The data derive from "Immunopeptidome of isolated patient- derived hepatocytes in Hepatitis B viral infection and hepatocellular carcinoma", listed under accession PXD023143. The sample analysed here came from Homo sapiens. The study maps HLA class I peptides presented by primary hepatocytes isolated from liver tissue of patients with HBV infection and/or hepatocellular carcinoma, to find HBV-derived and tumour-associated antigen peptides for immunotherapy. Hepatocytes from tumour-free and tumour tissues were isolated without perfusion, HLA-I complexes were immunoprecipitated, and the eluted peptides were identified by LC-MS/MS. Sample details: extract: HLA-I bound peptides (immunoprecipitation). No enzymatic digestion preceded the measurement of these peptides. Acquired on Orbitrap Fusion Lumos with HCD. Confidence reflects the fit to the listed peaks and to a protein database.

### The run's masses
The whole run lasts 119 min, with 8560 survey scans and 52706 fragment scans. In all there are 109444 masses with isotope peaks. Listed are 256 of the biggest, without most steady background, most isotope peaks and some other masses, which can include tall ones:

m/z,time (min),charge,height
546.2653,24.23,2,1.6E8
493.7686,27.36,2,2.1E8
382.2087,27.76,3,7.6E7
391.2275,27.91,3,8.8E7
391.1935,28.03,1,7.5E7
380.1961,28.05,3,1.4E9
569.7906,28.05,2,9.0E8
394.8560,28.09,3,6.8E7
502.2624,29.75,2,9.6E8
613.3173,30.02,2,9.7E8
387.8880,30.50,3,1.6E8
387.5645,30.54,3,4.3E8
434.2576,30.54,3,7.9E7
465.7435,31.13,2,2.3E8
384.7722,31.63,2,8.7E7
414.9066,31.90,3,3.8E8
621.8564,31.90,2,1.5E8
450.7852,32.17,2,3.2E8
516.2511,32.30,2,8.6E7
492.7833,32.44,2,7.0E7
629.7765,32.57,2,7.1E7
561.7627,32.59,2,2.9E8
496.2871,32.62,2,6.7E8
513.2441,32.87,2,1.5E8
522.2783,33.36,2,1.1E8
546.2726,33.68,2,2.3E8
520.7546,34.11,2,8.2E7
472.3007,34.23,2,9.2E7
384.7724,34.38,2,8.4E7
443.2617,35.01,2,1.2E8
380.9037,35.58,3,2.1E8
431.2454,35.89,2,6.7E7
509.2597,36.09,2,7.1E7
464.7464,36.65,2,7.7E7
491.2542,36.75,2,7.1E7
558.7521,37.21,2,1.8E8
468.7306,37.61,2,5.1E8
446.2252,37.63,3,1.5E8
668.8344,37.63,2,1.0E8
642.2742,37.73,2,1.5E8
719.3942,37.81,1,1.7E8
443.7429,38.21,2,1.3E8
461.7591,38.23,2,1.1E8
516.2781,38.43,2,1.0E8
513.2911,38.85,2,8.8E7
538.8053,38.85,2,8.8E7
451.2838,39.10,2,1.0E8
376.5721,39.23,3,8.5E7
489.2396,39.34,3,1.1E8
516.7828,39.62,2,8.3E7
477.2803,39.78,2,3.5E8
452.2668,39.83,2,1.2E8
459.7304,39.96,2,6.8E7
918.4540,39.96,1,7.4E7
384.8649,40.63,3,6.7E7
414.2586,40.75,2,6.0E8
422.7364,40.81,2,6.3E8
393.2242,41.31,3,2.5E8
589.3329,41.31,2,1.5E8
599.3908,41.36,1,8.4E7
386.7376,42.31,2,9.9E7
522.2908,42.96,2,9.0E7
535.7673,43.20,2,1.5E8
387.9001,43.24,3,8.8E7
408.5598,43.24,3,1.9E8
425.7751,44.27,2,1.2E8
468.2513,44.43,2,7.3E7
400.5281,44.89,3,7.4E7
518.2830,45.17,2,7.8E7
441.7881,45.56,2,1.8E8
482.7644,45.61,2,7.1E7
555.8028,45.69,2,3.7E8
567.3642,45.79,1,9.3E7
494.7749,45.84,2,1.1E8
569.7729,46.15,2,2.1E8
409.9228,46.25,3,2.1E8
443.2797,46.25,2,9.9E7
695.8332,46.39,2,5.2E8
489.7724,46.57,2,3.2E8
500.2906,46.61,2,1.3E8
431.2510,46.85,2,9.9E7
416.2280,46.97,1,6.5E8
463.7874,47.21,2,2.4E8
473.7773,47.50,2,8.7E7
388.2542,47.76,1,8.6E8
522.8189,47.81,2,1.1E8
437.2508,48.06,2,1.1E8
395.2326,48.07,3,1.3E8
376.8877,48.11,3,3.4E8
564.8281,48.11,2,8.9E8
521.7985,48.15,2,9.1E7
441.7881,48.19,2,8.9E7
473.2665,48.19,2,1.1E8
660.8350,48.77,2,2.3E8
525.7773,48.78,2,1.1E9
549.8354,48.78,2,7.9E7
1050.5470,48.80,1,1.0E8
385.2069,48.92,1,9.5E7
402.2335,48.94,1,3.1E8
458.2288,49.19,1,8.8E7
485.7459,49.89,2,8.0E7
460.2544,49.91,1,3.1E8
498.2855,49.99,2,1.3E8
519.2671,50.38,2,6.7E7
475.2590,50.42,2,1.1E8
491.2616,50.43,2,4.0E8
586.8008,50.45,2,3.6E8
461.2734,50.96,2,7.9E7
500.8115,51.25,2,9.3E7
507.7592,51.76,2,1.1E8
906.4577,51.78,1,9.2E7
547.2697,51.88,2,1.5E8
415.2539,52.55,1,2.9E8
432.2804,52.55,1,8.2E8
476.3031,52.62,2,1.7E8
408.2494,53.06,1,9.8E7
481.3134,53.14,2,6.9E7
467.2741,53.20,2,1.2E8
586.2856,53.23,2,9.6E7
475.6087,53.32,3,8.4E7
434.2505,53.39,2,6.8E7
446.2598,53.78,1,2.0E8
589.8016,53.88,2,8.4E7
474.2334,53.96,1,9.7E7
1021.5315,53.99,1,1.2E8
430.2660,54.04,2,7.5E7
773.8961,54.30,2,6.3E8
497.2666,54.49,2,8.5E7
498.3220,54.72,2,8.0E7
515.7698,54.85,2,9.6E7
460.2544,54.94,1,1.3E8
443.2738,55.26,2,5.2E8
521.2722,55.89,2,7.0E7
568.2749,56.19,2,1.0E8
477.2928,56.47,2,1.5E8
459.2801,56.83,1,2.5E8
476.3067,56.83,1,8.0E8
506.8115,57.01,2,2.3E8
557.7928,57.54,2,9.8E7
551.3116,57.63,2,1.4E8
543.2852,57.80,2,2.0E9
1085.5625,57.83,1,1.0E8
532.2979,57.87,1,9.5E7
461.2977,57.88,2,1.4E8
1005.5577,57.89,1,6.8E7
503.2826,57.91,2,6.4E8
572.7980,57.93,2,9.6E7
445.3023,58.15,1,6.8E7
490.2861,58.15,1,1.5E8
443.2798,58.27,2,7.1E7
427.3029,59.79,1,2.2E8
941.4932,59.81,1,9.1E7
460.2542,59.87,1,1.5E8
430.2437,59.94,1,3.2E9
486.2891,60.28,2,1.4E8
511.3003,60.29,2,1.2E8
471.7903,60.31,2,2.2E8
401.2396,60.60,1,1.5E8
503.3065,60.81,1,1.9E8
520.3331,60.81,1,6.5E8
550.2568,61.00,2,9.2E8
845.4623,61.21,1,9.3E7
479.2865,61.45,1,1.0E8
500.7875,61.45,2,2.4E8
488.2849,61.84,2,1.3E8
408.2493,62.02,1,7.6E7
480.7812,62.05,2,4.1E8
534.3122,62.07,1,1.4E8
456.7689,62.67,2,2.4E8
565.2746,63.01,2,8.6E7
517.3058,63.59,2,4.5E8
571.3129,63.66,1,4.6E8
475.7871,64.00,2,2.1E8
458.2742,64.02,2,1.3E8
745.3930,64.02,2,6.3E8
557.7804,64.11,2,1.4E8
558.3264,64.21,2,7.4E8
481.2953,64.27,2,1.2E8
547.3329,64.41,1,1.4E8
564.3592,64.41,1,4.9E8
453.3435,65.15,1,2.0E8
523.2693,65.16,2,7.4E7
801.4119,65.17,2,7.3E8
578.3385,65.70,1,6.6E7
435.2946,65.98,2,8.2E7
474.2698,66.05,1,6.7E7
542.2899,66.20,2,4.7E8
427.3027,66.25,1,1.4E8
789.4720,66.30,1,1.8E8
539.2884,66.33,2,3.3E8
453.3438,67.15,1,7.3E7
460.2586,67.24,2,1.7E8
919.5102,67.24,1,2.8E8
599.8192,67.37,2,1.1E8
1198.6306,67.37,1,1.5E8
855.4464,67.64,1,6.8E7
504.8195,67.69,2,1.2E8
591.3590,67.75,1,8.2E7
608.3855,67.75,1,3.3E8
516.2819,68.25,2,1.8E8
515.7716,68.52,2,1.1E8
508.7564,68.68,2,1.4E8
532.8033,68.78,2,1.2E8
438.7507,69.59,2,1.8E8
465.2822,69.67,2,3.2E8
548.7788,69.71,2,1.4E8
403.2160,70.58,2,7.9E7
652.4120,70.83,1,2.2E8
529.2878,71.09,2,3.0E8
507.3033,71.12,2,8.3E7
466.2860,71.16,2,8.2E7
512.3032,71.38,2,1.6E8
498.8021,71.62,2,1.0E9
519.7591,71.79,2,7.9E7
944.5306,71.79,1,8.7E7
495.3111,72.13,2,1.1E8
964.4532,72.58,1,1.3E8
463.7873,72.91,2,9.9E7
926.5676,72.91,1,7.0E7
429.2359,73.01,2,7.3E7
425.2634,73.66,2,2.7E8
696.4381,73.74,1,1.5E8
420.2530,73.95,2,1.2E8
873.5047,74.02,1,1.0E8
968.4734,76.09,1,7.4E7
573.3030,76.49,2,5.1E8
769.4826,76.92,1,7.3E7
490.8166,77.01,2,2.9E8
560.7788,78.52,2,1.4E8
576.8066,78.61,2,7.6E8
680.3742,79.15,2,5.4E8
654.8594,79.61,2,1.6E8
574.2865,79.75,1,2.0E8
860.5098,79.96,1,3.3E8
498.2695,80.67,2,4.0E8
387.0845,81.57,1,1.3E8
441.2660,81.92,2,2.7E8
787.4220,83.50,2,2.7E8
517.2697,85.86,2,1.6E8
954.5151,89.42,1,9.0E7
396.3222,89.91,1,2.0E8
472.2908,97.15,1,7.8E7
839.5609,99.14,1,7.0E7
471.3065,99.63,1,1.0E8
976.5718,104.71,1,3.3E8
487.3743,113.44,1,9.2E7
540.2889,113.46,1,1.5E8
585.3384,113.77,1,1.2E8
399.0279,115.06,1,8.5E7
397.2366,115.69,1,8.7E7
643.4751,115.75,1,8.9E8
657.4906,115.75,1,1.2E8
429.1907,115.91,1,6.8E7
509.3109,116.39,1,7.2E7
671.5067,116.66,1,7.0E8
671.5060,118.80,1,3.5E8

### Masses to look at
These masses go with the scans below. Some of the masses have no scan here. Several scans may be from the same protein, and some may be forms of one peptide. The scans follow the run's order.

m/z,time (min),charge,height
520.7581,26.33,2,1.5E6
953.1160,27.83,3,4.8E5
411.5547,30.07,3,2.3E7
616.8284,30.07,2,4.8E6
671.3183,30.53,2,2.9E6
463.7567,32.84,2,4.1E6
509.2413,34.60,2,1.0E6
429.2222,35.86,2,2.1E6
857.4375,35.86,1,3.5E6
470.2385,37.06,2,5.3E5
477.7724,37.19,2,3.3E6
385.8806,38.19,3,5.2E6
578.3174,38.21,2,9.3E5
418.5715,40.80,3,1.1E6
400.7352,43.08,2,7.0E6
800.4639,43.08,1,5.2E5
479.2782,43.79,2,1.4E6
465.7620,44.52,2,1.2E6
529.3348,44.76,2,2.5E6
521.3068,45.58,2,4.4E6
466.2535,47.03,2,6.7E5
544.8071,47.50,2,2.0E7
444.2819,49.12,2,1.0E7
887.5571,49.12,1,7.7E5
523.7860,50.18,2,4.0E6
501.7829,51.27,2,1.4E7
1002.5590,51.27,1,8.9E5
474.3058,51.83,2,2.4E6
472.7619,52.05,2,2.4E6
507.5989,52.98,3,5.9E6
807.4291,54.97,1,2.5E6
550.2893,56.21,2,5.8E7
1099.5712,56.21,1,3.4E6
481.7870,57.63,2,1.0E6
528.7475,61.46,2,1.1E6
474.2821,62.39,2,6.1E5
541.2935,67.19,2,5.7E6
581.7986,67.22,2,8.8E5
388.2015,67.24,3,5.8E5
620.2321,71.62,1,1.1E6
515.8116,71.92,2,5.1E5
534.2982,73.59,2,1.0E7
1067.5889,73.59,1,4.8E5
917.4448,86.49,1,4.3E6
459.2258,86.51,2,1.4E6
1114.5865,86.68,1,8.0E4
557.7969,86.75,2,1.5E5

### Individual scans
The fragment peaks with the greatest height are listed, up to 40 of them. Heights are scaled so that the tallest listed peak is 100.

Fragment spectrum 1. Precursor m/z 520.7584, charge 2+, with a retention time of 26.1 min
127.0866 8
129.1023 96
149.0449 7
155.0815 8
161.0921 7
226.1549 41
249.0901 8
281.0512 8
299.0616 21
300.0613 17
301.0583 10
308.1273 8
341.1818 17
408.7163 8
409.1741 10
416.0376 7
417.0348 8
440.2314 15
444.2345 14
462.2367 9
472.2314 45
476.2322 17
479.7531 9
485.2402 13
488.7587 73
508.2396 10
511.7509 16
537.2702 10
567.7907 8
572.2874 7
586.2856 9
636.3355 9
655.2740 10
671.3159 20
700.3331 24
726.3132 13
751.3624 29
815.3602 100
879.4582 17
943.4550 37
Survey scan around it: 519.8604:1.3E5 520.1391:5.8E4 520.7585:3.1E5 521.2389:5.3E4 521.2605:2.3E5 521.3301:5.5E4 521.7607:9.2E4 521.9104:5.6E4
Matched peaks:
161.0921	y2
226.1549	b2
249.0901	internal TM[Oxidation]
308.1273	y3
341.1818	b3
409.1741	y4
440.2314	y8-CH4SO^2
472.2314	y8^2
476.2322	b8^2
488.7587	precursor-CH4SO^2
508.2396	internal DYKT
511.7509	precursor-H2O^2
537.2702	y5
636.3355	y6-CH4SO
700.3331	y6
751.3624	y7-CH4SO
815.3602	y7
879.4582	y8-CH4SO
943.4550	y8
Plausible peptides:
  PKDYKTM[Oxidation]AA (prob. 99%)
From: cAMP-dependent protein kinase type I-alpha regulatory subunit (PRKAR1A, P10644)

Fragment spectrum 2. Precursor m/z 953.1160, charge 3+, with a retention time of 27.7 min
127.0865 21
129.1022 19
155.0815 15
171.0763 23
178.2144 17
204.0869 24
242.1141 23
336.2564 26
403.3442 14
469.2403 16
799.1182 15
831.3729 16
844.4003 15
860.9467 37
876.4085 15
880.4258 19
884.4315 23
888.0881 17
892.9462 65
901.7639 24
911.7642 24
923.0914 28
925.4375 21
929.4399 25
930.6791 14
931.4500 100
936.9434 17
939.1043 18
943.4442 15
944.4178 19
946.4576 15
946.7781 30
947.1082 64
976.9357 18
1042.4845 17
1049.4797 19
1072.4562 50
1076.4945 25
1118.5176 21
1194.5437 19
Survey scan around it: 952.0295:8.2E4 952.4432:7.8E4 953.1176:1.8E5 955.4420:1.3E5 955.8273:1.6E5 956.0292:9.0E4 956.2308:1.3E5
Matched peaks: nothing assigned
Plausible peptides: unidentified

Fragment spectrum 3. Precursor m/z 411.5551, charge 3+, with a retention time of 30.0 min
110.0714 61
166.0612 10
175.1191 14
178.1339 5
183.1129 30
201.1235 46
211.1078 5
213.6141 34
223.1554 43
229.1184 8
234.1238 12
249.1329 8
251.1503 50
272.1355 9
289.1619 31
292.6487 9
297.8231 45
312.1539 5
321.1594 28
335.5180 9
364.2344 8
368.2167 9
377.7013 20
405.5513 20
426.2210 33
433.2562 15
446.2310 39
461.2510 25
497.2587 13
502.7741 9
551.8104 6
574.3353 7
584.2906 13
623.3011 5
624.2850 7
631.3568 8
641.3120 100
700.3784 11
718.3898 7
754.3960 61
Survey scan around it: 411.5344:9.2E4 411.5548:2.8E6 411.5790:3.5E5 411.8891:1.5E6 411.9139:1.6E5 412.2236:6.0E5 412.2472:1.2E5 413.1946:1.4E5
Matched peaks:
110.0714	Imm-H
175.1191	y1
201.1235	a2
211.1078	b2-H2O
213.6141	y3^2
223.1554	internal LH-CO
229.1184	b2
249.1329	y4^2
251.1503	internal LH
272.1355	y2-NH3
289.1619	y2
292.6487	y5^2
297.8231	y8^3
312.1539	y6-H2O^2
321.1594	y6^2
335.5180	y9^3
364.2344	internal LHI
377.7013	y7^2
405.5513	precursor-H2O^3
426.2210	y3
446.2310	y8^2
461.2510	b4-H2O
497.2587	y4
502.7741	y9^2
574.3353	b5-H2O
584.2906	y5
623.3011	y6-H2O
624.2850	y6-NH3
631.3568	b6-H2O
641.3120	y6
718.3898	b7-H2O
754.3960	y7
Plausible peptides:
  EVLHIGSAHNR (prob. 99%)
From: PDZ and LIM domain protein 1 (PDLIM1, O00151)

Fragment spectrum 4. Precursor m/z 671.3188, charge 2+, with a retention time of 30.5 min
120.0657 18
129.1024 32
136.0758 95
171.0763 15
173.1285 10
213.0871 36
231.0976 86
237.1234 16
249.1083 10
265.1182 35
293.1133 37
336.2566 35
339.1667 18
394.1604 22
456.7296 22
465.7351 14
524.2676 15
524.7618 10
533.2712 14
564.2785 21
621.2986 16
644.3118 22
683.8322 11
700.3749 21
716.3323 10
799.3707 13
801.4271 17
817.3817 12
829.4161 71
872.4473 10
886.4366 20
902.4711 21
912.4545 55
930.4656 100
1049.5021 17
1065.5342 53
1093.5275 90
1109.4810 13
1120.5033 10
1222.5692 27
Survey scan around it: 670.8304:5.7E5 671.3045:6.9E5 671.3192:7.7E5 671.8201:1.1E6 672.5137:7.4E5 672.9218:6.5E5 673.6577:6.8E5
Matched peaks:
120.0657	y1
136.0758	Imm-Y
173.1285	a2
231.0976	y2-H2O
237.1234	internal TY-CO
249.1083	y2
265.1182	internal TY
293.1133	internal YE
394.1604	y3-H2O
456.7296	b8-H2O^2
465.7351	b8^2
700.3749	b6
801.4271	a7
829.4161	b7
902.4711	a8
912.4545	b8-H2O
930.4656	b8
1065.5342	a9
1093.5275	b9
1222.5692	b10
Plausible peptides:
  LSTRNQETYET (prob. 95%)
From: High affinity immunoglobulin epsilon receptor subunit gamma (FCER1G, P30273)

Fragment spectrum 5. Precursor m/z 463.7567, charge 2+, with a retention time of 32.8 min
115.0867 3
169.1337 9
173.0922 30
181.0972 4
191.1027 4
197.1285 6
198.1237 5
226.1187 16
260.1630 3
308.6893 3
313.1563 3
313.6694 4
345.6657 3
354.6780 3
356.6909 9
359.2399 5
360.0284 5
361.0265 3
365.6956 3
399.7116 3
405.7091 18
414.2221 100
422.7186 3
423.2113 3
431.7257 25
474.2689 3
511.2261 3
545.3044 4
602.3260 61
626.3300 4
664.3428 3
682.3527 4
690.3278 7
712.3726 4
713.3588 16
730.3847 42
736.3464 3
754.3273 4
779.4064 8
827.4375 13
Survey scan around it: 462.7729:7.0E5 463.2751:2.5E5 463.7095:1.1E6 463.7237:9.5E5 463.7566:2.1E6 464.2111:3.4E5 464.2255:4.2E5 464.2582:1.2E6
Matched peaks:
169.1337	a2
197.1285	b2
198.1237	internal PQ-CO
226.1187	internal PQ
356.6909	y7-H2O^2
359.2399	y3
365.6956	y7^2
405.7091	y8-NH3^2
414.2221	y8^2
474.2689	y4
545.3044	y5
602.3260	y6
712.3726	y7-H2O
713.3588	y7-NH3
730.3847	y7
827.4375	y8
Plausible peptides:
  VPQGADRIA (prob. 99%)
From: Putative hydroxypyruvate isomerase (HYI, Q5T013)

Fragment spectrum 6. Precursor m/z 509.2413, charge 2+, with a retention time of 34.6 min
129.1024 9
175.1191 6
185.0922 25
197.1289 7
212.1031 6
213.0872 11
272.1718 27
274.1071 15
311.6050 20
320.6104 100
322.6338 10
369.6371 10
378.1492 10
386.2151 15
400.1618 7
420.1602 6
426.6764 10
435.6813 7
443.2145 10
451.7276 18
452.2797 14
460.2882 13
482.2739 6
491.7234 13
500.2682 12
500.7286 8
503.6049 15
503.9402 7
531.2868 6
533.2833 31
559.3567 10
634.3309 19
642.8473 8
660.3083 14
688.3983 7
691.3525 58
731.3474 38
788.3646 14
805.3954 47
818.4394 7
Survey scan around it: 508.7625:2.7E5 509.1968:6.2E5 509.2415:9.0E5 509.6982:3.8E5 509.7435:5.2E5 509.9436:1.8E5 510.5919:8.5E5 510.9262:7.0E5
Matched peaks:
175.1191	y1
185.0922	a2
212.1031	internal PN
213.0872	b2
272.1718	y2
386.2151	y3
443.2145	y8-NH3^2
451.7276	y8^2
500.7286	precursor-NH3^2
533.2833	y4
634.3309	y5
691.3525	y6
788.3646	y7-NH3
805.3954	y7
Plausible peptides:
  DPNGTFNPR (prob. 99%)
From: 1-phosphatidylinositol 4,5-bisphosphate phosphodiesterase delta-1 (PLCD1, P51178)

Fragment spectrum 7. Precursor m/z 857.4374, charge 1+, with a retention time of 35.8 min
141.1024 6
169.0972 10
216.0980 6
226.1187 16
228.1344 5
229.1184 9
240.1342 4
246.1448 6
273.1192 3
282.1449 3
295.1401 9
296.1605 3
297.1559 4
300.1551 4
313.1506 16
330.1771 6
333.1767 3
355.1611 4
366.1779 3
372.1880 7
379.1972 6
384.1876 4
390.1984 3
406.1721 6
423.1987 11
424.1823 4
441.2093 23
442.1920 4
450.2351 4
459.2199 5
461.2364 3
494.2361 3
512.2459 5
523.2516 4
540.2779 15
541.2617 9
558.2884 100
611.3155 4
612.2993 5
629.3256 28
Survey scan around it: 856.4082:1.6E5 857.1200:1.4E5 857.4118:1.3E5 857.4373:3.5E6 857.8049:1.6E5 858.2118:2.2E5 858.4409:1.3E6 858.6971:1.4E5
Matched peaks:
141.1024	internal AP-CO
169.0972	internal AP
216.0980	internal SQ
226.1187	internal PAG
228.1344	y2-H2O
229.1184	b2
240.1342	internal APA
246.1448	y2
273.1192	internal GSQ
297.1559	internal APAG
300.1551	b3
313.1506	internal PAGS
333.1767	y3
372.1880	y4-H2O
379.1972	b4-H2O
390.1984	y4
441.2093	internal PAGSQ
450.2351	b5-H2O
461.2364	y5
540.2779	y6-H2O
541.2617	y6-NH3
558.2884	y6
611.3155	y7-H2O
612.2993	b7
629.3256	y7
Plausible peptides:
  EVAPAGSQV (prob. 99%)
From: Obscurin-like protein 1 (OBSL1, O75147)

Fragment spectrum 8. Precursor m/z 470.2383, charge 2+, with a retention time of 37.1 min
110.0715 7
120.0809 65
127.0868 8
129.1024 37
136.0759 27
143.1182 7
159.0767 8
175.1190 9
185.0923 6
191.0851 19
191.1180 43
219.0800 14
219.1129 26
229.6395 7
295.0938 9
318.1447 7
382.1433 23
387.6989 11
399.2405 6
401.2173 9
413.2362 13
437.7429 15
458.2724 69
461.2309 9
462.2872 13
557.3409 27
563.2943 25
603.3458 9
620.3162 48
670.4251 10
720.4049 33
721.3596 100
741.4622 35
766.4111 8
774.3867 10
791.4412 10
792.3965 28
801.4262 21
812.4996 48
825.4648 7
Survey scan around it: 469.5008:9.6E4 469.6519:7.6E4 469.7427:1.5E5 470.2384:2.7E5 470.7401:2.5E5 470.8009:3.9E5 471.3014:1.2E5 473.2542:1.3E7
Matched peaks:
120.0809	Imm-F
136.0759	Imm-Y
159.0767	internal TG
191.1180	a2
219.1129	b2
387.6989	y7-H2O^2
461.2309	precursor-H2O^2
563.2943	y4
620.3162	y5
721.3596	y6
774.3867	y7-H2O
792.3965	y7
Plausible peptides:
  FATGPRQY (prob. 99%)
From: Protein NipSnap homolog 3A (NIPSNAP3A, Q9UFN0) (or a close relative)
Another precursor seems to contribute: M[Oxidation]AYVPVSR (2+), giving y1 175.1190, b2 219.0800, b3 382.1433, y4 458.2724, y5 557.3409, y6 720.4049, y7 791.4412

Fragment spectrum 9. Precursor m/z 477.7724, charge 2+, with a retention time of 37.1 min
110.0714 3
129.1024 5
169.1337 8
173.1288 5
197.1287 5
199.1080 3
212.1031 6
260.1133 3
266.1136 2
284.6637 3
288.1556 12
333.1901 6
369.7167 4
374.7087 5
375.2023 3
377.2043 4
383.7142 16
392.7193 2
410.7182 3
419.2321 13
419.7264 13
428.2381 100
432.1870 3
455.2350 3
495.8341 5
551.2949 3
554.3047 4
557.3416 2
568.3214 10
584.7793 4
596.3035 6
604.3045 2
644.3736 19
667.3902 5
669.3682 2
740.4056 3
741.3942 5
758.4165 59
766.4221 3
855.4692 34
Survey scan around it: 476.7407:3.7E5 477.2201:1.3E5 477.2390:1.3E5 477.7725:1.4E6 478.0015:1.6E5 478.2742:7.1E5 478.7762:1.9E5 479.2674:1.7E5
Matched peaks:
169.1337	a2
197.1287	b2
199.1080	internal PT
212.1031	internal PN
288.1556	y3
419.2321	y8-H2O^2
419.7264	y8-NH3^2
428.2381	y8^2
455.2350	internal PNSR
554.3047	b5
557.3416	y5
568.3214	internal PNSRI
644.3736	y6
667.3902	b6
740.4056	y7-H2O
741.3942	y7-NH3
758.4165	y7
855.4692	y8
Plausible peptides:
  VPNSRIPTA (prob. 99%)
From: Obscurin-like protein 1 (OBSL1, O75147)

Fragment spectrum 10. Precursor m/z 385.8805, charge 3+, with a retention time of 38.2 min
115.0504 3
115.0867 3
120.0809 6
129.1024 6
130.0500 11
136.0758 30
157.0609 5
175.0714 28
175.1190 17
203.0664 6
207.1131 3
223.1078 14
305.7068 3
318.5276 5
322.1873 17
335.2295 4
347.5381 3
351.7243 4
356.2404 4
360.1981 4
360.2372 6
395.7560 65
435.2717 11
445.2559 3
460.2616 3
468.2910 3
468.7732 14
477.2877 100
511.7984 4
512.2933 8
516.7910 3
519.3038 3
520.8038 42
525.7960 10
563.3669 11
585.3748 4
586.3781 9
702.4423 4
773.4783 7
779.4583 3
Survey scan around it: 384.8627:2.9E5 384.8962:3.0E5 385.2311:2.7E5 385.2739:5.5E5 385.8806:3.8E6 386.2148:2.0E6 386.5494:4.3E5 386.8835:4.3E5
Matched peaks:
120.0809	Imm-F
136.0758	Imm-Y
175.0714	a2
175.1190	y1
203.0664	b2
318.5276	y7^3
322.1873	y2
347.5381	y8^3
351.7243	y5-NH3^2
356.2404	internal ARK
360.2372	y5^2
395.7560	y6^2
435.2717	y3
468.7732	y7-NH3^2
477.2877	y7^2
511.7984	y8-H2O^2
512.2933	y8-NH3^2
519.3038	internal YARK
520.8038	y8^2
563.3669	y4
702.4423	y5-NH3
773.4783	y6-NH3
Plausible peptides:
  DSYARKIFR (prob. 99%)
From: 1-phosphatidylinositol 4,5-bisphosphate phosphodiesterase delta-1 (PLCD1, P51178)

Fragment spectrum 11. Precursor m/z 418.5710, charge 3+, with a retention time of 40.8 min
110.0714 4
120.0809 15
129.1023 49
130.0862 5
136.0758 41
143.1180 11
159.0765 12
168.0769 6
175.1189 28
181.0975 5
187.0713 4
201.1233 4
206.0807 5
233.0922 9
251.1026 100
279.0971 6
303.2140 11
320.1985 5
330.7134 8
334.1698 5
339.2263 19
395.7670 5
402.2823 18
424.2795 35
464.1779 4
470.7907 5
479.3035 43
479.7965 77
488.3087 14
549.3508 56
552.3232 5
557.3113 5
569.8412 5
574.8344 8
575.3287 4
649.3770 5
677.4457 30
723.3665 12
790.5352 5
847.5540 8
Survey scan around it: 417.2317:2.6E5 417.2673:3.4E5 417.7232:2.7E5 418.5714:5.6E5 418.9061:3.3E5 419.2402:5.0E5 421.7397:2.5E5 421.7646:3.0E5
Matched peaks:
120.0809	Imm-F
136.0758	Imm-Y
175.1189	y1
251.1026	a2
279.0971	b2
303.2140	y2
330.7134	y5-NH3^2
339.2263	y5^2
395.7670	y6^2
402.2823	y3
424.2795	y7^2
464.1779	b4
479.7965	y8-NH3^2
488.3087	y8^2
549.3508	y4
569.8412	y9^2
677.4457	y5
790.5352	y6
847.5540	y7
Plausible peptides:
  DYQGIKFVKR (prob. 99%)
From: WD repeat-containing protein 35 (WDR35, Q9P2L0)

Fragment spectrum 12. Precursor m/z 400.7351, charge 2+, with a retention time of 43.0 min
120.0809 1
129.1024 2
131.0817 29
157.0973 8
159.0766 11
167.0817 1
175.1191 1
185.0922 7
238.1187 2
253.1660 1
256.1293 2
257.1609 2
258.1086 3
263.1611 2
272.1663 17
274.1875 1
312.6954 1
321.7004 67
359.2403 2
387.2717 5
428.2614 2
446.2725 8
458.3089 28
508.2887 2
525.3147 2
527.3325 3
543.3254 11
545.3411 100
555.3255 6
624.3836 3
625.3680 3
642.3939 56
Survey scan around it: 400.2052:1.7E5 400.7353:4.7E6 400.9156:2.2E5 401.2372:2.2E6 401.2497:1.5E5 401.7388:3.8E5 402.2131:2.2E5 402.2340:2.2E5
Matched peaks:
131.0817	a2
157.0973	internal PS-CO
159.0766	b2
167.0817	internal PS-H2O
185.0922	internal PS
238.1187	b3-H2O
256.1293	b3
257.1609	y2-NH3
274.1875	y2
312.6954	y6-H2O^2
321.7004	y6^2
387.2717	y3
428.2614	internal SALR
458.3089	y4
525.3147	internal PSALR
527.3325	y5-H2O
545.3411	y5
624.3836	y6-H2O
625.3680	y6-NH3
642.3939	y6
Plausible peptides:
  SAPSALRV (prob. 99%)
From: Serine/threonine-protein phosphatase 2A regulatory subunit B'' subunit gamma (PPP2R3C, Q969Q6)

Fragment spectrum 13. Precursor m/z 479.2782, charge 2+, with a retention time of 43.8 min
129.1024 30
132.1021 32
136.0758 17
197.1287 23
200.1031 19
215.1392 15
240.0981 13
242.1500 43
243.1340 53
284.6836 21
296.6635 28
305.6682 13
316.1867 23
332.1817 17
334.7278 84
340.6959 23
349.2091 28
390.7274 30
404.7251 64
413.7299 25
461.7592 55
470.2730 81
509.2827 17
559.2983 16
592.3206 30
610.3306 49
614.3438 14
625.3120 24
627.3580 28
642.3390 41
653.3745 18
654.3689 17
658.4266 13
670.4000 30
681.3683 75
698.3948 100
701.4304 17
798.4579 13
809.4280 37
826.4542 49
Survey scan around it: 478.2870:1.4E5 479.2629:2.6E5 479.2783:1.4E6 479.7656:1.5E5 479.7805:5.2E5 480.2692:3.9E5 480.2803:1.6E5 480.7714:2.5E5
Matched peaks:
132.1021	y1
197.1287	internal LT-H2O
200.1031	internal AQ
215.1392	internal LT
240.0981	b2-NH3
242.1500	y2-H2O
243.1340	y2-NH3
305.6682	b5-NH3^2
340.6959	b6-H2O^2
404.7251	b7-H2O^2
413.7299	b7^2
470.2730	precursor-H2O^2
509.2827	b4-NH3
610.3306	b5-NH3
627.3580	b5
670.4000	a6
681.3683	b6-NH3
698.3948	b6
701.4304	y6
798.4579	a7
809.4280	b7-NH3
826.4542	b7
Plausible peptides:
  QQRLTAQL (prob. 85%)
  other (prob. 15%)
From: Filamin A-interacting protein 1-like (FILIP1L, Q4L180)

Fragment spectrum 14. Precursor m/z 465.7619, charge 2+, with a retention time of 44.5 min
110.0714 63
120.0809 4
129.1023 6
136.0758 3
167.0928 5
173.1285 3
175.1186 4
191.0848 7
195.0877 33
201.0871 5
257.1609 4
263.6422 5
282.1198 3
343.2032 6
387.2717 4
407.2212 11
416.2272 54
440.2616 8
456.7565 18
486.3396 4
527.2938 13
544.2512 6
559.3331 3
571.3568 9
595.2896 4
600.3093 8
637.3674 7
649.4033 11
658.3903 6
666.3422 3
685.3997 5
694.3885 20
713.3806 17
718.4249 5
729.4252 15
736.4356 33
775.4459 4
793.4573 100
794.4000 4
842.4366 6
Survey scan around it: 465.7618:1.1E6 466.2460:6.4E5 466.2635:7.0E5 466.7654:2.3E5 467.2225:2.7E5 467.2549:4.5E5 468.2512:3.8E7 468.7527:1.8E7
Matched peaks:
110.0714	Imm-H
136.0758	Imm-Y
167.0928	a2
195.0877	b2
257.1609	y2-NH3
282.1198	b3
387.2717	y3
407.2212	b7^2
456.7565	precursor-H2O^2
486.3396	y4
544.2512	b5
649.4033	y5
718.4249	y6-H2O
736.4356	y6
775.4459	y7-H2O
793.4573	y7
Plausible peptides:
  HGSYVLRV (prob. 99%)
From: Docking protein 1 (DOK1, Q99704)

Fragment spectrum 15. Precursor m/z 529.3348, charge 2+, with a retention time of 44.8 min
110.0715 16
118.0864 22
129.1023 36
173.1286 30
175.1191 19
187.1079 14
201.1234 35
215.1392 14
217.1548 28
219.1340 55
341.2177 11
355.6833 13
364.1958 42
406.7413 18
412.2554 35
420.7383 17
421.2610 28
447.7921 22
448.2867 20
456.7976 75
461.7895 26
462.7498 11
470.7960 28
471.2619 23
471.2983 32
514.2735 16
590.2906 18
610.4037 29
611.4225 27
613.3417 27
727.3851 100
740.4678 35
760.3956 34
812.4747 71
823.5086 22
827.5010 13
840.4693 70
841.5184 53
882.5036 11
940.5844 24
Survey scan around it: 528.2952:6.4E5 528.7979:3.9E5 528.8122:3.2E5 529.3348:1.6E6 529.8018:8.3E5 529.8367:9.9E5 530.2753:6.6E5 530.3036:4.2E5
Matched peaks:
118.0864	y1
217.1548	y2
412.2554	b7-H2O^2
421.2610	b7^2
461.7895	b8-H2O^2
470.7960	b8^2
471.2983	b8^2+i
611.4225	b5
740.4678	b6
823.5086	b7-H2O
841.5184	b7
940.5844	b8
Plausible peptides:
  KQKLIETVV (prob. 99%)
From: Exocyst complex component 6 (EXOC6, Q8TAG9)

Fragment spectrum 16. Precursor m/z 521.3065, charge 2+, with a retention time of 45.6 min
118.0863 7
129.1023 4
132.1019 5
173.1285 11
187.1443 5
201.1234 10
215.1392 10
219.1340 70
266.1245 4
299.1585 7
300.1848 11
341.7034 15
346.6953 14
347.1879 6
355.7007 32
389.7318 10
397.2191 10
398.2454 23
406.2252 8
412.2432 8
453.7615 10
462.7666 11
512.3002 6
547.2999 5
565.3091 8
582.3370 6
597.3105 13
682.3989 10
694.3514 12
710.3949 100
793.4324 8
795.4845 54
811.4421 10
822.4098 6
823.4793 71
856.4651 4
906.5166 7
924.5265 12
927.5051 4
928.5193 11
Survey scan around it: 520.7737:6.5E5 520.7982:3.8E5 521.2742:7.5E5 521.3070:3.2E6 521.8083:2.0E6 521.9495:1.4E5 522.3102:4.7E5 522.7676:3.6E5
Matched peaks:
118.0863	y1
187.1443	internal IT-CO
201.1234	y2-H2O
215.1392	internal IT
219.1340	y2
346.6953	b6-H2O^2
347.1879	b6-NH3^2
355.7007	b6^2
412.2432	b7^2
453.7615	b8-H2O^2
462.7666	b8^2
512.3002	precursor-H2O^2
565.3091	b5-NH3
582.3370	b5
597.3105	internal PRQSQ
682.3989	a6
710.3949	b6
795.4845	a7
823.4793	b7
906.5166	b8-H2O
924.5265	b8
928.5193	y8
Plausible peptides:
  LPRQSQITV (prob. 99%)
From: Filamin A-interacting protein 1-like (FILIP1L, Q4L180)

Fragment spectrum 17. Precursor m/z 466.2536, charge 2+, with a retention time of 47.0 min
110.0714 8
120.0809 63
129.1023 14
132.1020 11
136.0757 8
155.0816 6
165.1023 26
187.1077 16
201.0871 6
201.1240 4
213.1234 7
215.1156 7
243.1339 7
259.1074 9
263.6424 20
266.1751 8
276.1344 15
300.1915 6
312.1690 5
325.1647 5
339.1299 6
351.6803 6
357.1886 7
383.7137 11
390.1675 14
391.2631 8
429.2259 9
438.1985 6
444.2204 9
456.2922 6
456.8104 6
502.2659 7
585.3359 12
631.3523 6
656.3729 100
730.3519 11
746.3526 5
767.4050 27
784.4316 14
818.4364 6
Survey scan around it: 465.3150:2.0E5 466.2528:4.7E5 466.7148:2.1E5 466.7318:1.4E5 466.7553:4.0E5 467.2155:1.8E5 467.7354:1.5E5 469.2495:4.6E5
Matched peaks:
120.0809	Imm-F
132.1020	y1
201.0871	internal AE
259.1074	b2-NH3
276.1344	b2
300.1915	y3
357.1886	internal AER
383.7137	y7-H2O^2
456.2922	y4
585.3359	y5
656.3729	y6
767.4050	y7-NH3
784.4316	y7
Plausible peptides:
  FQAERPAL (prob. 99%)
From: F-box/LRR-repeat protein 18 (FBXL18, Q96ME1)

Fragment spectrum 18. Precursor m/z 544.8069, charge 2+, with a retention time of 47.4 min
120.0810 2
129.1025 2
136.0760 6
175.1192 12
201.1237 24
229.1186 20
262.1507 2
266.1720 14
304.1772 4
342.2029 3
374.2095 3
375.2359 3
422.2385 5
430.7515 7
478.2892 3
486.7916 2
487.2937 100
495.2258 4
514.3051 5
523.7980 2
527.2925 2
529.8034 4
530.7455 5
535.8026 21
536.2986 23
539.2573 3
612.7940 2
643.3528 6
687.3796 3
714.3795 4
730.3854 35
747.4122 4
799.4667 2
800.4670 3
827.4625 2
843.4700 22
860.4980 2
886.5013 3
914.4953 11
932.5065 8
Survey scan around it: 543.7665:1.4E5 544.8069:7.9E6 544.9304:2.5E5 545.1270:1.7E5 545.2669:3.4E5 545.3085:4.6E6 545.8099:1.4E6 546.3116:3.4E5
Matched peaks:
175.1192	y1
201.1237	a2
229.1186	b2
262.1507	y2
266.1720	y4^2
342.2029	b3
374.2095	y6^2
375.2359	y3
422.2385	y7-NH3^2
430.7515	y7^2
478.2892	y8-H2O^2
487.2937	y8^2
514.3051	y4-NH3
535.8026	precursor-H2O^2
536.2986	precursor-NH3^2
643.3528	y5-NH3
714.3795	b6
730.3854	y6-NH3
747.4122	y6
799.4667	a7
827.4625	b7
843.4700	y7-NH3
860.4980	y7
886.5013	a8
914.4953	b8
Plausible peptides:
  DLLSERISR (prob. 99%)
From: Cingulin-like protein 1 (CGNL1, Q0VF96)

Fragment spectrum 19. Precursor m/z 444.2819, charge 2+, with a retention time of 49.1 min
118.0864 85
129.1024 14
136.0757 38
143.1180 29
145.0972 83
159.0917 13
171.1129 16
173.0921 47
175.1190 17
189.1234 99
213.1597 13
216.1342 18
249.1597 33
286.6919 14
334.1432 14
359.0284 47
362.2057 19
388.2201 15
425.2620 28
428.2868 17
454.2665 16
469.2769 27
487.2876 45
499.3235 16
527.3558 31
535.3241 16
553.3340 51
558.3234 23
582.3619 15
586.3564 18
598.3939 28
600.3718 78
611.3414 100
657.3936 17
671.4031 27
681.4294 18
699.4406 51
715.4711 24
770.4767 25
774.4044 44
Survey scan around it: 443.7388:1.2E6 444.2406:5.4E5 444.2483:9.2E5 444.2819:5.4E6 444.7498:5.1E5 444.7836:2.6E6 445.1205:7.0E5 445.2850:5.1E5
Matched peaks:
118.0864	y1
145.0972	a2
171.1129	y2-H2O
173.0921	b2
189.1234	y2
213.1597	internal VI
216.1342	internal SK
388.2201	b4
428.2868	internal SKVI
469.2769	b5-H2O
487.2876	b5
582.3619	b6-H2O
600.3718	b6
681.4294	b7-H2O
699.4406	b7
715.4711	y7
770.4767	b8
Plausible peptides:
  TASKVIVAV (prob. 99%)
From: Nuclear pore membrane glycoprotein 210 (NUP210, Q8TEM1)

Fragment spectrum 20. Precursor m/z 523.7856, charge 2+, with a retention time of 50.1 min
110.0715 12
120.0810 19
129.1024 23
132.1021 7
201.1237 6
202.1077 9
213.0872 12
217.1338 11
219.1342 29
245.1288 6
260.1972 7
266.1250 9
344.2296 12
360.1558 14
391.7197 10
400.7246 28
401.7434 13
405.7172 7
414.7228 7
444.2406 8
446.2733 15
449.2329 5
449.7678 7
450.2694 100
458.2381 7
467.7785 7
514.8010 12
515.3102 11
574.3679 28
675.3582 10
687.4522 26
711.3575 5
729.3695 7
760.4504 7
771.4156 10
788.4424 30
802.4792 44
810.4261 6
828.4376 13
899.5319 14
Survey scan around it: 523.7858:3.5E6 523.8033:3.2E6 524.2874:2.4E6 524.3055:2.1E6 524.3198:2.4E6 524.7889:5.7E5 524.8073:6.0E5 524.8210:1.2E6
Matched peaks:
110.0715	Imm-H
120.0810	Imm-F
132.1021	y1
201.1237	y2-H2O
219.1342	y2
266.1250	b2
405.7172	b7-H2O^2
414.7228	b7^2
449.2329	b8-H2O^2
458.2381	b8^2
711.3575	b6-H2O
729.3695	b6
810.4261	b7-H2O
828.4376	b7
Plausible peptides:
  HQKTFSVSL (prob. 99%)
From: Exocyst complex component 6 (EXOC6, Q8TAG9)

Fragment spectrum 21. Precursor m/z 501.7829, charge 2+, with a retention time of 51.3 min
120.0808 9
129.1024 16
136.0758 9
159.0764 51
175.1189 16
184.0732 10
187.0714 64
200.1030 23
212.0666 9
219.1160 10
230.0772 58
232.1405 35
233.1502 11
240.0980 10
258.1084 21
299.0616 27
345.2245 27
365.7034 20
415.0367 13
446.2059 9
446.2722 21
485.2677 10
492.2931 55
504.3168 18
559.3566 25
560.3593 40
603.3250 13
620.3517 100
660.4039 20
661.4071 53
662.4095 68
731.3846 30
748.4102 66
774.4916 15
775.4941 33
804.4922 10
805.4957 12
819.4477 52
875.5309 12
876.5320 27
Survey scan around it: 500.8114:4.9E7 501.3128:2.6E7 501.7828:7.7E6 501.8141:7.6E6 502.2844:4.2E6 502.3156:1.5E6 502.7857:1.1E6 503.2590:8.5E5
Matched peaks:
175.1189	y1
212.0666	b2-H2O
230.0772	b2
345.2245	y3
446.2722	y4
559.3566	y5
660.4039	y6
Plausible peptides:
  DNLTLTVAR (prob. 99%)
From: PDZ and LIM domain protein 1 (PDLIM1, O00151)

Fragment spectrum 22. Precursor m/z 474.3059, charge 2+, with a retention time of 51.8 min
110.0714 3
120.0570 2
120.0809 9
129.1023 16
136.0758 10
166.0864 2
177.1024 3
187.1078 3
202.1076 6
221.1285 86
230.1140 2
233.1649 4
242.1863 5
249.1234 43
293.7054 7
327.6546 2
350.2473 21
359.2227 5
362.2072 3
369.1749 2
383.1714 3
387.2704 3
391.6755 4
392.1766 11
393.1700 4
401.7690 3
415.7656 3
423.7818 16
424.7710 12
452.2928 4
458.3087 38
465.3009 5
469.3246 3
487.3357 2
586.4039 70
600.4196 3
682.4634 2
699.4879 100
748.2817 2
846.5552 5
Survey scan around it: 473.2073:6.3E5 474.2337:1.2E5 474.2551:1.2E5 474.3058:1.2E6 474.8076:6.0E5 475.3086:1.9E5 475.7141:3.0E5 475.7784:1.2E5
Matched peaks:
120.0809	Imm-F
221.1285	a2
242.1863	internal LK
249.1234	b2
293.7054	y5^2
350.2473	y6^2
359.2227	b6^2
362.2072	b3
387.2704	y3
415.7656	b7^2
423.7818	y7^2
458.3087	y4
465.3009	precursor-H2O^2
469.3246	internal LKAR
586.4039	y5
682.4634	y6-NH3
699.4879	y6
846.5552	y7
Plausible peptides:
  TFLKARLV (prob. 99%)
From: Semaphorin-3E (SEMA3E, O15041) (or a close relative)

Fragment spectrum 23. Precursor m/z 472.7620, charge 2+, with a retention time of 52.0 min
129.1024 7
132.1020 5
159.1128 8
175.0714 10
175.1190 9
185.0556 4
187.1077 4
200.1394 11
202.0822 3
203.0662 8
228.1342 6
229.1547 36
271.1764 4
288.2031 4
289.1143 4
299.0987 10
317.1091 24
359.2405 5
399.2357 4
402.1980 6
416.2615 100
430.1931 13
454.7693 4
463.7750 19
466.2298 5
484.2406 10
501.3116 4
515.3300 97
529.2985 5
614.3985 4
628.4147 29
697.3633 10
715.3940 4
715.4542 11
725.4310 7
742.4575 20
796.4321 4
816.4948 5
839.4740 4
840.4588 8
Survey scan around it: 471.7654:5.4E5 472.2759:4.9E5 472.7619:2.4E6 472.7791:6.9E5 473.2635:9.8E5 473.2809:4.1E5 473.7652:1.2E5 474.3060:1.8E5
Matched peaks:
175.0714	a2
175.1190	y1
185.0556	b2-H2O
200.1394	internal NL-CO
202.0822	internal SN
203.0662	b2
228.1342	internal NL
271.1764	y2-NH3
288.2031	y2
289.1143	a3
299.0987	b3-H2O
317.1091	b3
359.2405	y3
399.2357	y4-NH3
402.1980	a4
416.2615	y4
430.1931	b4
515.3300	y5
628.4147	y6
725.4310	y7-NH3
742.4575	y7
Plausible peptides:
  DSNLVGALR (prob. 99%)
From: Transmembrane protein 53 (TMEM53, Q6P2H8)

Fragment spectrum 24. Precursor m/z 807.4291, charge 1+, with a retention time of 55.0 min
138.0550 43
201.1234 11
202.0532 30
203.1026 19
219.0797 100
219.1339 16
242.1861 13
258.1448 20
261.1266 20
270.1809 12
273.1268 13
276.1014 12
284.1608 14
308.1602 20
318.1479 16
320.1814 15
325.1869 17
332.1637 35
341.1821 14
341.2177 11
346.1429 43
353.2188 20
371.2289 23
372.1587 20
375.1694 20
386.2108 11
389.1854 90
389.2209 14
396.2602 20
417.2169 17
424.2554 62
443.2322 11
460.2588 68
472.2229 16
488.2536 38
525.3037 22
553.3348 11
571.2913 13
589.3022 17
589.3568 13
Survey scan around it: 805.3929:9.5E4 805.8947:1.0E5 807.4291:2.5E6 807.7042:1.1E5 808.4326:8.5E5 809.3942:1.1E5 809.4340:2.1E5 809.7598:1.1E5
Matched peaks:
201.1234	y2-H2O
219.0797	b2
219.1339	y2
258.1448	internal GVT
270.1809	internal LGV
318.1479	internal M[Oxidation]LG
320.1814	y3
325.1869	b4-CH4SO
332.1637	b3
371.2289	internal LGVT
389.1854	b4
417.2169	internal M[Oxidation]LGV
424.2554	b5-CH4SO
460.2588	a5
488.2536	b5
525.3037	b6-CH4SO
571.2913	b6-H2O
589.3022	b6
589.3568	y6
Plausible peptides:
  AM[Oxidation]LGVTTV (prob. 99%)
From: Rhomboid domain-containing protein 2 (RHBDD2, Q6NTF9)

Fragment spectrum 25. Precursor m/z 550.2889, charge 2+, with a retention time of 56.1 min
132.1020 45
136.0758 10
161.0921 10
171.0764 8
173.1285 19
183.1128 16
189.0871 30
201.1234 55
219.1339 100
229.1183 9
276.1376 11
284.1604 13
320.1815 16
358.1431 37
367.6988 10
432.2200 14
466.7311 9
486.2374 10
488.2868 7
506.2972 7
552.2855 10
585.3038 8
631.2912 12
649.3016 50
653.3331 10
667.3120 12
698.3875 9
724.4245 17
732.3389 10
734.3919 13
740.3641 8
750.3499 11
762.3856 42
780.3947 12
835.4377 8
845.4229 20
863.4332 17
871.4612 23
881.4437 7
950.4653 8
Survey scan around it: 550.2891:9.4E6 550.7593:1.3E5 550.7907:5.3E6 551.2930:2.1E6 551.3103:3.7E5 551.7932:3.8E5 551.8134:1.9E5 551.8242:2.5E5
Matched peaks:
132.1020	y1
136.0758	Imm-Y
161.0921	internal TS-CO
171.0764	internal TS-H2O
189.0871	internal TS
201.1234	a2
219.1339	y2
229.1183	b2
276.1376	internal M[Oxidation]K
320.1815	y3
358.1431	b3-H2O
432.2200	b7-H2O^2
486.2374	b4-H2O
506.2972	internal KYIT
552.2855	internal M[Oxidation]KYI
649.3016	b5-H2O
667.3120	b5
724.4245	y6
762.3856	b6-H2O
780.3947	b6
863.4332	b7-H2O
871.4612	y7
881.4437	b7
950.4653	b8-H2O
Plausible peptides:
  EVM[Oxidation]KYITSL (prob. 99%)
From: C-1-tetrahydrofolate synthase, cytoplasmic (MTHFD1, P11586)

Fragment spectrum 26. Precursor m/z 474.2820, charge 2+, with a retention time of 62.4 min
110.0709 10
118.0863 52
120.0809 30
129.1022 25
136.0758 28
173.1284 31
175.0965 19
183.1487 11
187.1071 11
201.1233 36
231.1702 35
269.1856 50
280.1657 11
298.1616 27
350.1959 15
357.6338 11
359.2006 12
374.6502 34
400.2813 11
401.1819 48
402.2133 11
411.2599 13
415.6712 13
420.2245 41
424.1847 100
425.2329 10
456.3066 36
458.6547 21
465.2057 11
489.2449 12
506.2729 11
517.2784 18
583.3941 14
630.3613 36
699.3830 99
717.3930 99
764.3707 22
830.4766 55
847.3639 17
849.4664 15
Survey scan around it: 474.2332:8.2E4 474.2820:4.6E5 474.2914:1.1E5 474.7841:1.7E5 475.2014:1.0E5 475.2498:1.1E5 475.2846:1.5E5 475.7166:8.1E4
Matched peaks:
118.0863	y1
136.0758	Imm-Y
173.1284	internal IS-CO
201.1233	internal IS
231.1702	y2
350.1959	b6-H2O^2
359.2006	b6^2
402.2133	b3-H2O
411.2599	internal PISL
420.2245	b3
517.2784	b4
630.3613	b5
699.3830	b6-H2O
717.3930	b6
830.4766	b7
Plausible peptides:
  KQYPISLV (prob. 80%)
  KYQPLSLV (prob. 20%)
From: ATP-dependent RNA helicase DDX3X (DDX3X, O00571) (or a close relative), if the peptide is right

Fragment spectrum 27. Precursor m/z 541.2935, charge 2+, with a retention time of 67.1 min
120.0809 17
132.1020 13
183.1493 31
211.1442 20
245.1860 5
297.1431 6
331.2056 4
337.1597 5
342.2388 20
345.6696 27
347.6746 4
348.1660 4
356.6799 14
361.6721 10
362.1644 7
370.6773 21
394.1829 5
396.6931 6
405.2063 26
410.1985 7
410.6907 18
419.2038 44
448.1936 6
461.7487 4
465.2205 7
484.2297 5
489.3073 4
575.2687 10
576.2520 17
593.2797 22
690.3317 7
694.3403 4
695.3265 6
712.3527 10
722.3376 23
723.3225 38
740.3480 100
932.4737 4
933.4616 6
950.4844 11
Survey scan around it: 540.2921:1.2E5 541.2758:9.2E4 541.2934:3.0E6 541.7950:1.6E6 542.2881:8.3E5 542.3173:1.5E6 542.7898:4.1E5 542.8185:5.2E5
Matched peaks:
120.0809	Imm-F
132.1020	y1
183.1493	internal PI-CO
211.1442	internal PI
245.1860	y2
297.1431	b5^2
337.1597	internal QHA
342.2388	y3
361.6721	b6-H2O^2
362.1644	b6-NH3^2
370.6773	b6^2
394.1829	b3
410.1985	b7-H2O^2
410.6907	b7-NH3^2
419.2038	b7^2
448.1936	b4-NH3
465.2205	b4
484.2297	internal HAQF
489.3073	y4
575.2687	b5-H2O
576.2520	b5-NH3
593.2797	b5
712.3527	a6
722.3376	b6-H2O
723.3225	b6-NH3
740.3480	b6
932.4737	b8-H2O
933.4616	b8-NH3
950.4844	b8
Plausible peptides:
  QQHAQFPII (prob. 99%)
From: PHD finger protein 11 (PHF11, Q9UIL8)

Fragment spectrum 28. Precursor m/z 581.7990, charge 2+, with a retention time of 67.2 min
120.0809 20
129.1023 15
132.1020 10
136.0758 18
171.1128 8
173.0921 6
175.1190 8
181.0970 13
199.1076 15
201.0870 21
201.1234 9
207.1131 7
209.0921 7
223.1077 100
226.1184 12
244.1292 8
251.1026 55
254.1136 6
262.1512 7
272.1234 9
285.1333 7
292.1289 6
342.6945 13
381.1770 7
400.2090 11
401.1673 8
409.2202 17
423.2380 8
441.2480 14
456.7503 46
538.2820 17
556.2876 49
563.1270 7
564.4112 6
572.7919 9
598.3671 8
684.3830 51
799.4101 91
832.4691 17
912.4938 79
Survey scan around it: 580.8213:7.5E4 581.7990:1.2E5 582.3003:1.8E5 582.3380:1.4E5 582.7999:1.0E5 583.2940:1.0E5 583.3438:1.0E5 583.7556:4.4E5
Matched peaks:
120.0809	Imm-F
136.0758	Imm-Y
175.1190	y1
223.1077	a2
244.1292	internal DK
251.1026	b2
262.1512	y2
342.6945	y5^2
400.2090	y6^2
409.2202	y3
423.2380	internal KFF
456.7503	y7^2
538.2820	y8^2
556.2876	y4
572.7919	precursor-H2O^2
684.3830	y5
799.4101	y6
912.4938	y7
Plausible peptides:
  SYLDKFFSR (prob. 99%)
From: Mitogen-activated protein kinase 6 (MAPK6, Q16659)

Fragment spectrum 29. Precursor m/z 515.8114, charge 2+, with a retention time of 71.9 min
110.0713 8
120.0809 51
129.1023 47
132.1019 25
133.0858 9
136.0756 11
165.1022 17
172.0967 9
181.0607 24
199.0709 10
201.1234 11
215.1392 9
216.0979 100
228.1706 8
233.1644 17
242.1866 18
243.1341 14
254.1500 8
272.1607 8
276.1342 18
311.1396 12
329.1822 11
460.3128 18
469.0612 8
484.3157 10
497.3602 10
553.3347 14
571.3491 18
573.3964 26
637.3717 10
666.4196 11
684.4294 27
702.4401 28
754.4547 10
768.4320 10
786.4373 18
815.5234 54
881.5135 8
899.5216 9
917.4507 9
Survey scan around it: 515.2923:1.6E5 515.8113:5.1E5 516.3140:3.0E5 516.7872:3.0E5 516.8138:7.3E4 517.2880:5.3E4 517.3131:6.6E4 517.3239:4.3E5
Matched peaks:
132.1019	y1
199.0709	b2-NH3
201.1234	internal SL
215.1392	internal LE-CO
216.0979	b2
242.1866	internal LK
243.1341	internal LE
329.1822	b3
460.3128	y4
484.3157	internal LELK
573.3964	y5
684.4294	y6-H2O
702.4401	y6
768.4320	b7-H2O
786.4373	b7
815.5234	y7
881.5135	b8-H2O
899.5216	b8
Plausible peptides:
  SQLELKSLI (prob. 99%)
From: Mitogen-activated protein kinase 6 (MAPK6, Q16659)

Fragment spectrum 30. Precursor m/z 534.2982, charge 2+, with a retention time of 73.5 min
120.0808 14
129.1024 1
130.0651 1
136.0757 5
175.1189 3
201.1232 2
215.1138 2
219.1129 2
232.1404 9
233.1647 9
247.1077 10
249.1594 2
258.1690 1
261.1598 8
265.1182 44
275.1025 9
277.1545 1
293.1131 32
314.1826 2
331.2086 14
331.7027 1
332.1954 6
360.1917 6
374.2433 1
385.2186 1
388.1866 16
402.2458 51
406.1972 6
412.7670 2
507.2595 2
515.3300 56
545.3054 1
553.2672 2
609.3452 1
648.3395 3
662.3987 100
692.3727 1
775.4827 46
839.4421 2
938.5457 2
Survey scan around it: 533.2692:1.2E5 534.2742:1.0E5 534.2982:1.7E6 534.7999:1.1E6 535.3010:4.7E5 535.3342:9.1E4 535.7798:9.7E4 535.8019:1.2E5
Matched peaks:
120.0808	Imm-F
136.0757	Imm-Y
175.1189	y1
215.1138	y2-NH3
232.1404	y2
233.1647	internal IF-CO
249.1594	internal YI-CO
258.1690	y5^2
261.1598	internal IF
265.1182	a2
275.1025	b2-H2O
277.1545	internal YI
293.1131	b2
314.1826	y3-NH3
331.2086	y3
331.7027	y6^2
332.1954	internal FLA
374.2433	internal IFL
385.2186	y4-NH3
388.1866	b3-H2O
402.2458	y4
406.1972	b3
515.3300	y5
553.2672	b4
648.3395	b5-H2O
662.3987	y6
775.4827	y7
938.5457	y8
Plausible peptides:
  EYIFLAVGR (prob. 99%)
From: ATP-dependent RNA helicase DDX3X (DDX3X, O00571) (or a close relative)

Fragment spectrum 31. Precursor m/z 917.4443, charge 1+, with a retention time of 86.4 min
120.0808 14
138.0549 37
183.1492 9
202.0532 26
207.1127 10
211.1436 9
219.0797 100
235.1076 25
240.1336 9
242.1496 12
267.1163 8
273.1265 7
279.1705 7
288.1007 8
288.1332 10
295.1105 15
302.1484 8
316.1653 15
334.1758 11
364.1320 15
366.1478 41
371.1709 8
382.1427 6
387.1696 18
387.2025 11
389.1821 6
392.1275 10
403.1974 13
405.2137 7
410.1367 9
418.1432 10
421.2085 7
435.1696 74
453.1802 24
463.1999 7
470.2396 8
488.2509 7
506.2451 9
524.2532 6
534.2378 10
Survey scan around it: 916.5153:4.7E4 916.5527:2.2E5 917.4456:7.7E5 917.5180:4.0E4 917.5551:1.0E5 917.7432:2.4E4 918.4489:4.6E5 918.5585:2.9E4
Matched peaks:
120.0808	Imm-F
207.1127	internal FS-CO
219.0797	b2
235.1076	internal FS
267.1163	internal M[Oxidation]F-CO
279.1705	y2
295.1105	internal M[Oxidation]F
302.1484	b3-CH4SO
316.1653	internal FSV-H2O
334.1758	internal FSV
364.1320	internal M[Oxidation]FS-H2O
366.1478	b3
382.1427	internal M[Oxidation]FS
389.1821	b4-CH4SO
421.2085	internal FSVS
435.1696	b4-H2O
453.1802	b4
488.2509	b5-CH4SO
534.2378	b5-H2O
Plausible peptides:
  AM[Oxidation]FSVSFI (prob. 90%)
From: cAMP-dependent protein kinase type I-alpha regulatory subunit (PRKAR1A, P10644)

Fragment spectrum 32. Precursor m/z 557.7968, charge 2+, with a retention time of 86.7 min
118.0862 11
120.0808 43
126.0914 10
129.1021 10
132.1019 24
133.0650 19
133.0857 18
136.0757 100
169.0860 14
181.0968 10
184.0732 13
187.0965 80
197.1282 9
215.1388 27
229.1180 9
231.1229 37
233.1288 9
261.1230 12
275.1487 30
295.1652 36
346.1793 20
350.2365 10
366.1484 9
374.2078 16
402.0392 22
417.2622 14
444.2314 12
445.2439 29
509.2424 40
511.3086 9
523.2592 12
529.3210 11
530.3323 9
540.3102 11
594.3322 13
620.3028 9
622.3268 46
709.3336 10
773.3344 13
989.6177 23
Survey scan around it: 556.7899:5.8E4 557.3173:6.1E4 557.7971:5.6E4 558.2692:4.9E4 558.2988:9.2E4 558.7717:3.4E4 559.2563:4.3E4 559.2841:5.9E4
Matched peaks:
132.1019	y1
136.0757	Imm-Y
295.1652	y2
346.1793	b3
374.2078	internal YIP
445.2439	b4-CH4SO
509.2424	b4
594.3322	a5
622.3268	b5
Plausible peptides:
  M[Oxidation]VVYIPTYI (prob. 99%)
From: Sodium-dependent phosphate transport protein 4 (SLC17A3, O00476)

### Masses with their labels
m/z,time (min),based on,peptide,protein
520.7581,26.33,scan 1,PKDYKTM[Oxidation]AA,PRKAR1A
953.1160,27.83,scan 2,unknown,-
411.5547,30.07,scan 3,EVLHIGSAHNR,PDLIM1
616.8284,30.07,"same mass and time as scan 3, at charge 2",EVLHIGSAHNR,PDLIM1
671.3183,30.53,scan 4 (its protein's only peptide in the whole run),LSTRNQETYET,FCER1G (rests on one peptide)
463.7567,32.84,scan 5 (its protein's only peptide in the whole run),VPQGADRIA,HYI (rests on one peptide)
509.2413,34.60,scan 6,DPNGTFNPR,PLCD1
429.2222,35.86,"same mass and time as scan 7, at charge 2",EVAPAGSQV,OBSL1
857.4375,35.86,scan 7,EVAPAGSQV,OBSL1
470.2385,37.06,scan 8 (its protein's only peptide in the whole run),FATGPRQY,NIPSNAP3A (or a close relative) (rests on one peptide)
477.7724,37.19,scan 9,VPNSRIPTA,OBSL1
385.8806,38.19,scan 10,DSYARKIFR,PLCD1
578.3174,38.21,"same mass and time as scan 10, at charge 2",DSYARKIFR,PLCD1
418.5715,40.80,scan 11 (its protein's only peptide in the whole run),DYQGIKFVKR,WDR35 (rests on one peptide)
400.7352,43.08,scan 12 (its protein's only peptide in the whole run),SAPSALRV,PPP2R3C (rests on one peptide)
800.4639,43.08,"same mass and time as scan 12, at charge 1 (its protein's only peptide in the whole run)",SAPSALRV,PPP2R3C (rests on one peptide)
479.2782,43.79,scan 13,QQRLTAQL,FILIP1L
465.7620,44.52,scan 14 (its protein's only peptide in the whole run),HGSYVLRV,DOK1 (rests on one peptide)
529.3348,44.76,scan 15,KQKLIETVV,EXOC6
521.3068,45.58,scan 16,LPRQSQITV,FILIP1L
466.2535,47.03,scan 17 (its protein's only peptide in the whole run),FQAERPAL,FBXL18 (rests on one peptide)
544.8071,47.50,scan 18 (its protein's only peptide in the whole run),DLLSERISR,CGNL1 (rests on one peptide)
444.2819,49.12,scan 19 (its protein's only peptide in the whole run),TASKVIVAV,NUP210 (rests on one peptide)
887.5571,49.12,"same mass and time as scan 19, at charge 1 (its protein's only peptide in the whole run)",TASKVIVAV,NUP210 (rests on one peptide)
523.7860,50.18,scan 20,HQKTFSVSL,EXOC6
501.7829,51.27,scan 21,DNLTLTVAR,PDLIM1
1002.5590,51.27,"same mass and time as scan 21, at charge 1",DNLTLTVAR,PDLIM1
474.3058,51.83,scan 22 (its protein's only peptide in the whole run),TFLKARLV,SEMA3E (or a close relative) (rests on one peptide)
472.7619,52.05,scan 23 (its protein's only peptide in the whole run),DSNLVGALR,TMEM53 (rests on one peptide)
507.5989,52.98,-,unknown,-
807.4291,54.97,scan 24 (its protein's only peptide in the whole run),AM[Oxidation]LGVTTV,RHBDD2 (rests on one peptide)
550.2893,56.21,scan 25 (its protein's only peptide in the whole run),EVM[Oxidation]KYITSL,MTHFD1 (rests on one peptide)
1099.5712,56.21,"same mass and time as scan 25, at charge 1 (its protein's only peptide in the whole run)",EVM[Oxidation]KYITSL,MTHFD1 (rests on one peptide)
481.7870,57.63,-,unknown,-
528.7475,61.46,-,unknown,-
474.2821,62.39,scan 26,KQYPISLV (uncertain),"DDX3X (or a close relative), if the peptide is right"
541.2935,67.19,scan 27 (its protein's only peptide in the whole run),QQHAQFPII,PHF11 (rests on one peptide)
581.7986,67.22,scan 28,SYLDKFFSR,MAPK6
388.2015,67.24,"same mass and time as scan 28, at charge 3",SYLDKFFSR,MAPK6
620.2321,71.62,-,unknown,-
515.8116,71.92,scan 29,SQLELKSLI,MAPK6
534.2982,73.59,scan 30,EYIFLAVGR,DDX3X (or a close relative)
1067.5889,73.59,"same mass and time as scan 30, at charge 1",EYIFLAVGR,DDX3X (or a close relative)
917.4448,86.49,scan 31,AM[Oxidation]FSVSFI,PRKAR1A
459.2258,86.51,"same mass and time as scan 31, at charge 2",AM[Oxidation]FSVSFI,PRKAR1A
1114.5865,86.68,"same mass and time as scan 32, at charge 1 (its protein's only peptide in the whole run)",M[Oxidation]VVYIPTYI,SLC17A3 (rests on one peptide)
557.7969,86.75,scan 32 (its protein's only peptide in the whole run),M[Oxidation]VVYIPTYI,SLC17A3 (rests on one peptide)

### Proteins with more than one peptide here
- Scans 1 and 31: 2 peptides of cAMP-dependent protein kinase type I-alpha regulatory subunit (PRKAR1A, P10644). These scans cover residues 119-127 and 152-159 of its 381 residues.
- Scans 3 and 21: 2 peptides of PDZ and LIM domain protein 1 (PDLIM1, O00151). These scans cover residues 75-83 and 112-122 of its 329 residues.
- Scans 6 and 10: 2 peptides of 1-phosphatidylinositol 4,5-bisphosphate phosphodiesterase delta-1 (PLCD1, P51178). These scans cover residues 178-186 and 610-618 of its 756 residues.
- Scans 7 and 9: 2 peptides of Obscurin-like protein 1 (OBSL1, O75147). These scans cover residues 364-372 and 1104-1112 of its 1896 residues.
- Scans 13 and 16: 2 peptides of Filamin A-interacting protein 1-like (FILIP1L, Q4L180). These scans cover residues 246-253 and 1120-1128 of its 1135 residues.
- Scans 15 and 20: 2 peptides of Exocyst complex component 6 (EXOC6, Q8TAG9). These scans cover residues 224-232 and 782-790 of its 804 residues.
- Scans 28 and 29: 2 peptides of Mitogen-activated protein kinase 6 (MAPK6, Q16659). These scans cover residues 558-566 and 627-635 of its 721 residues.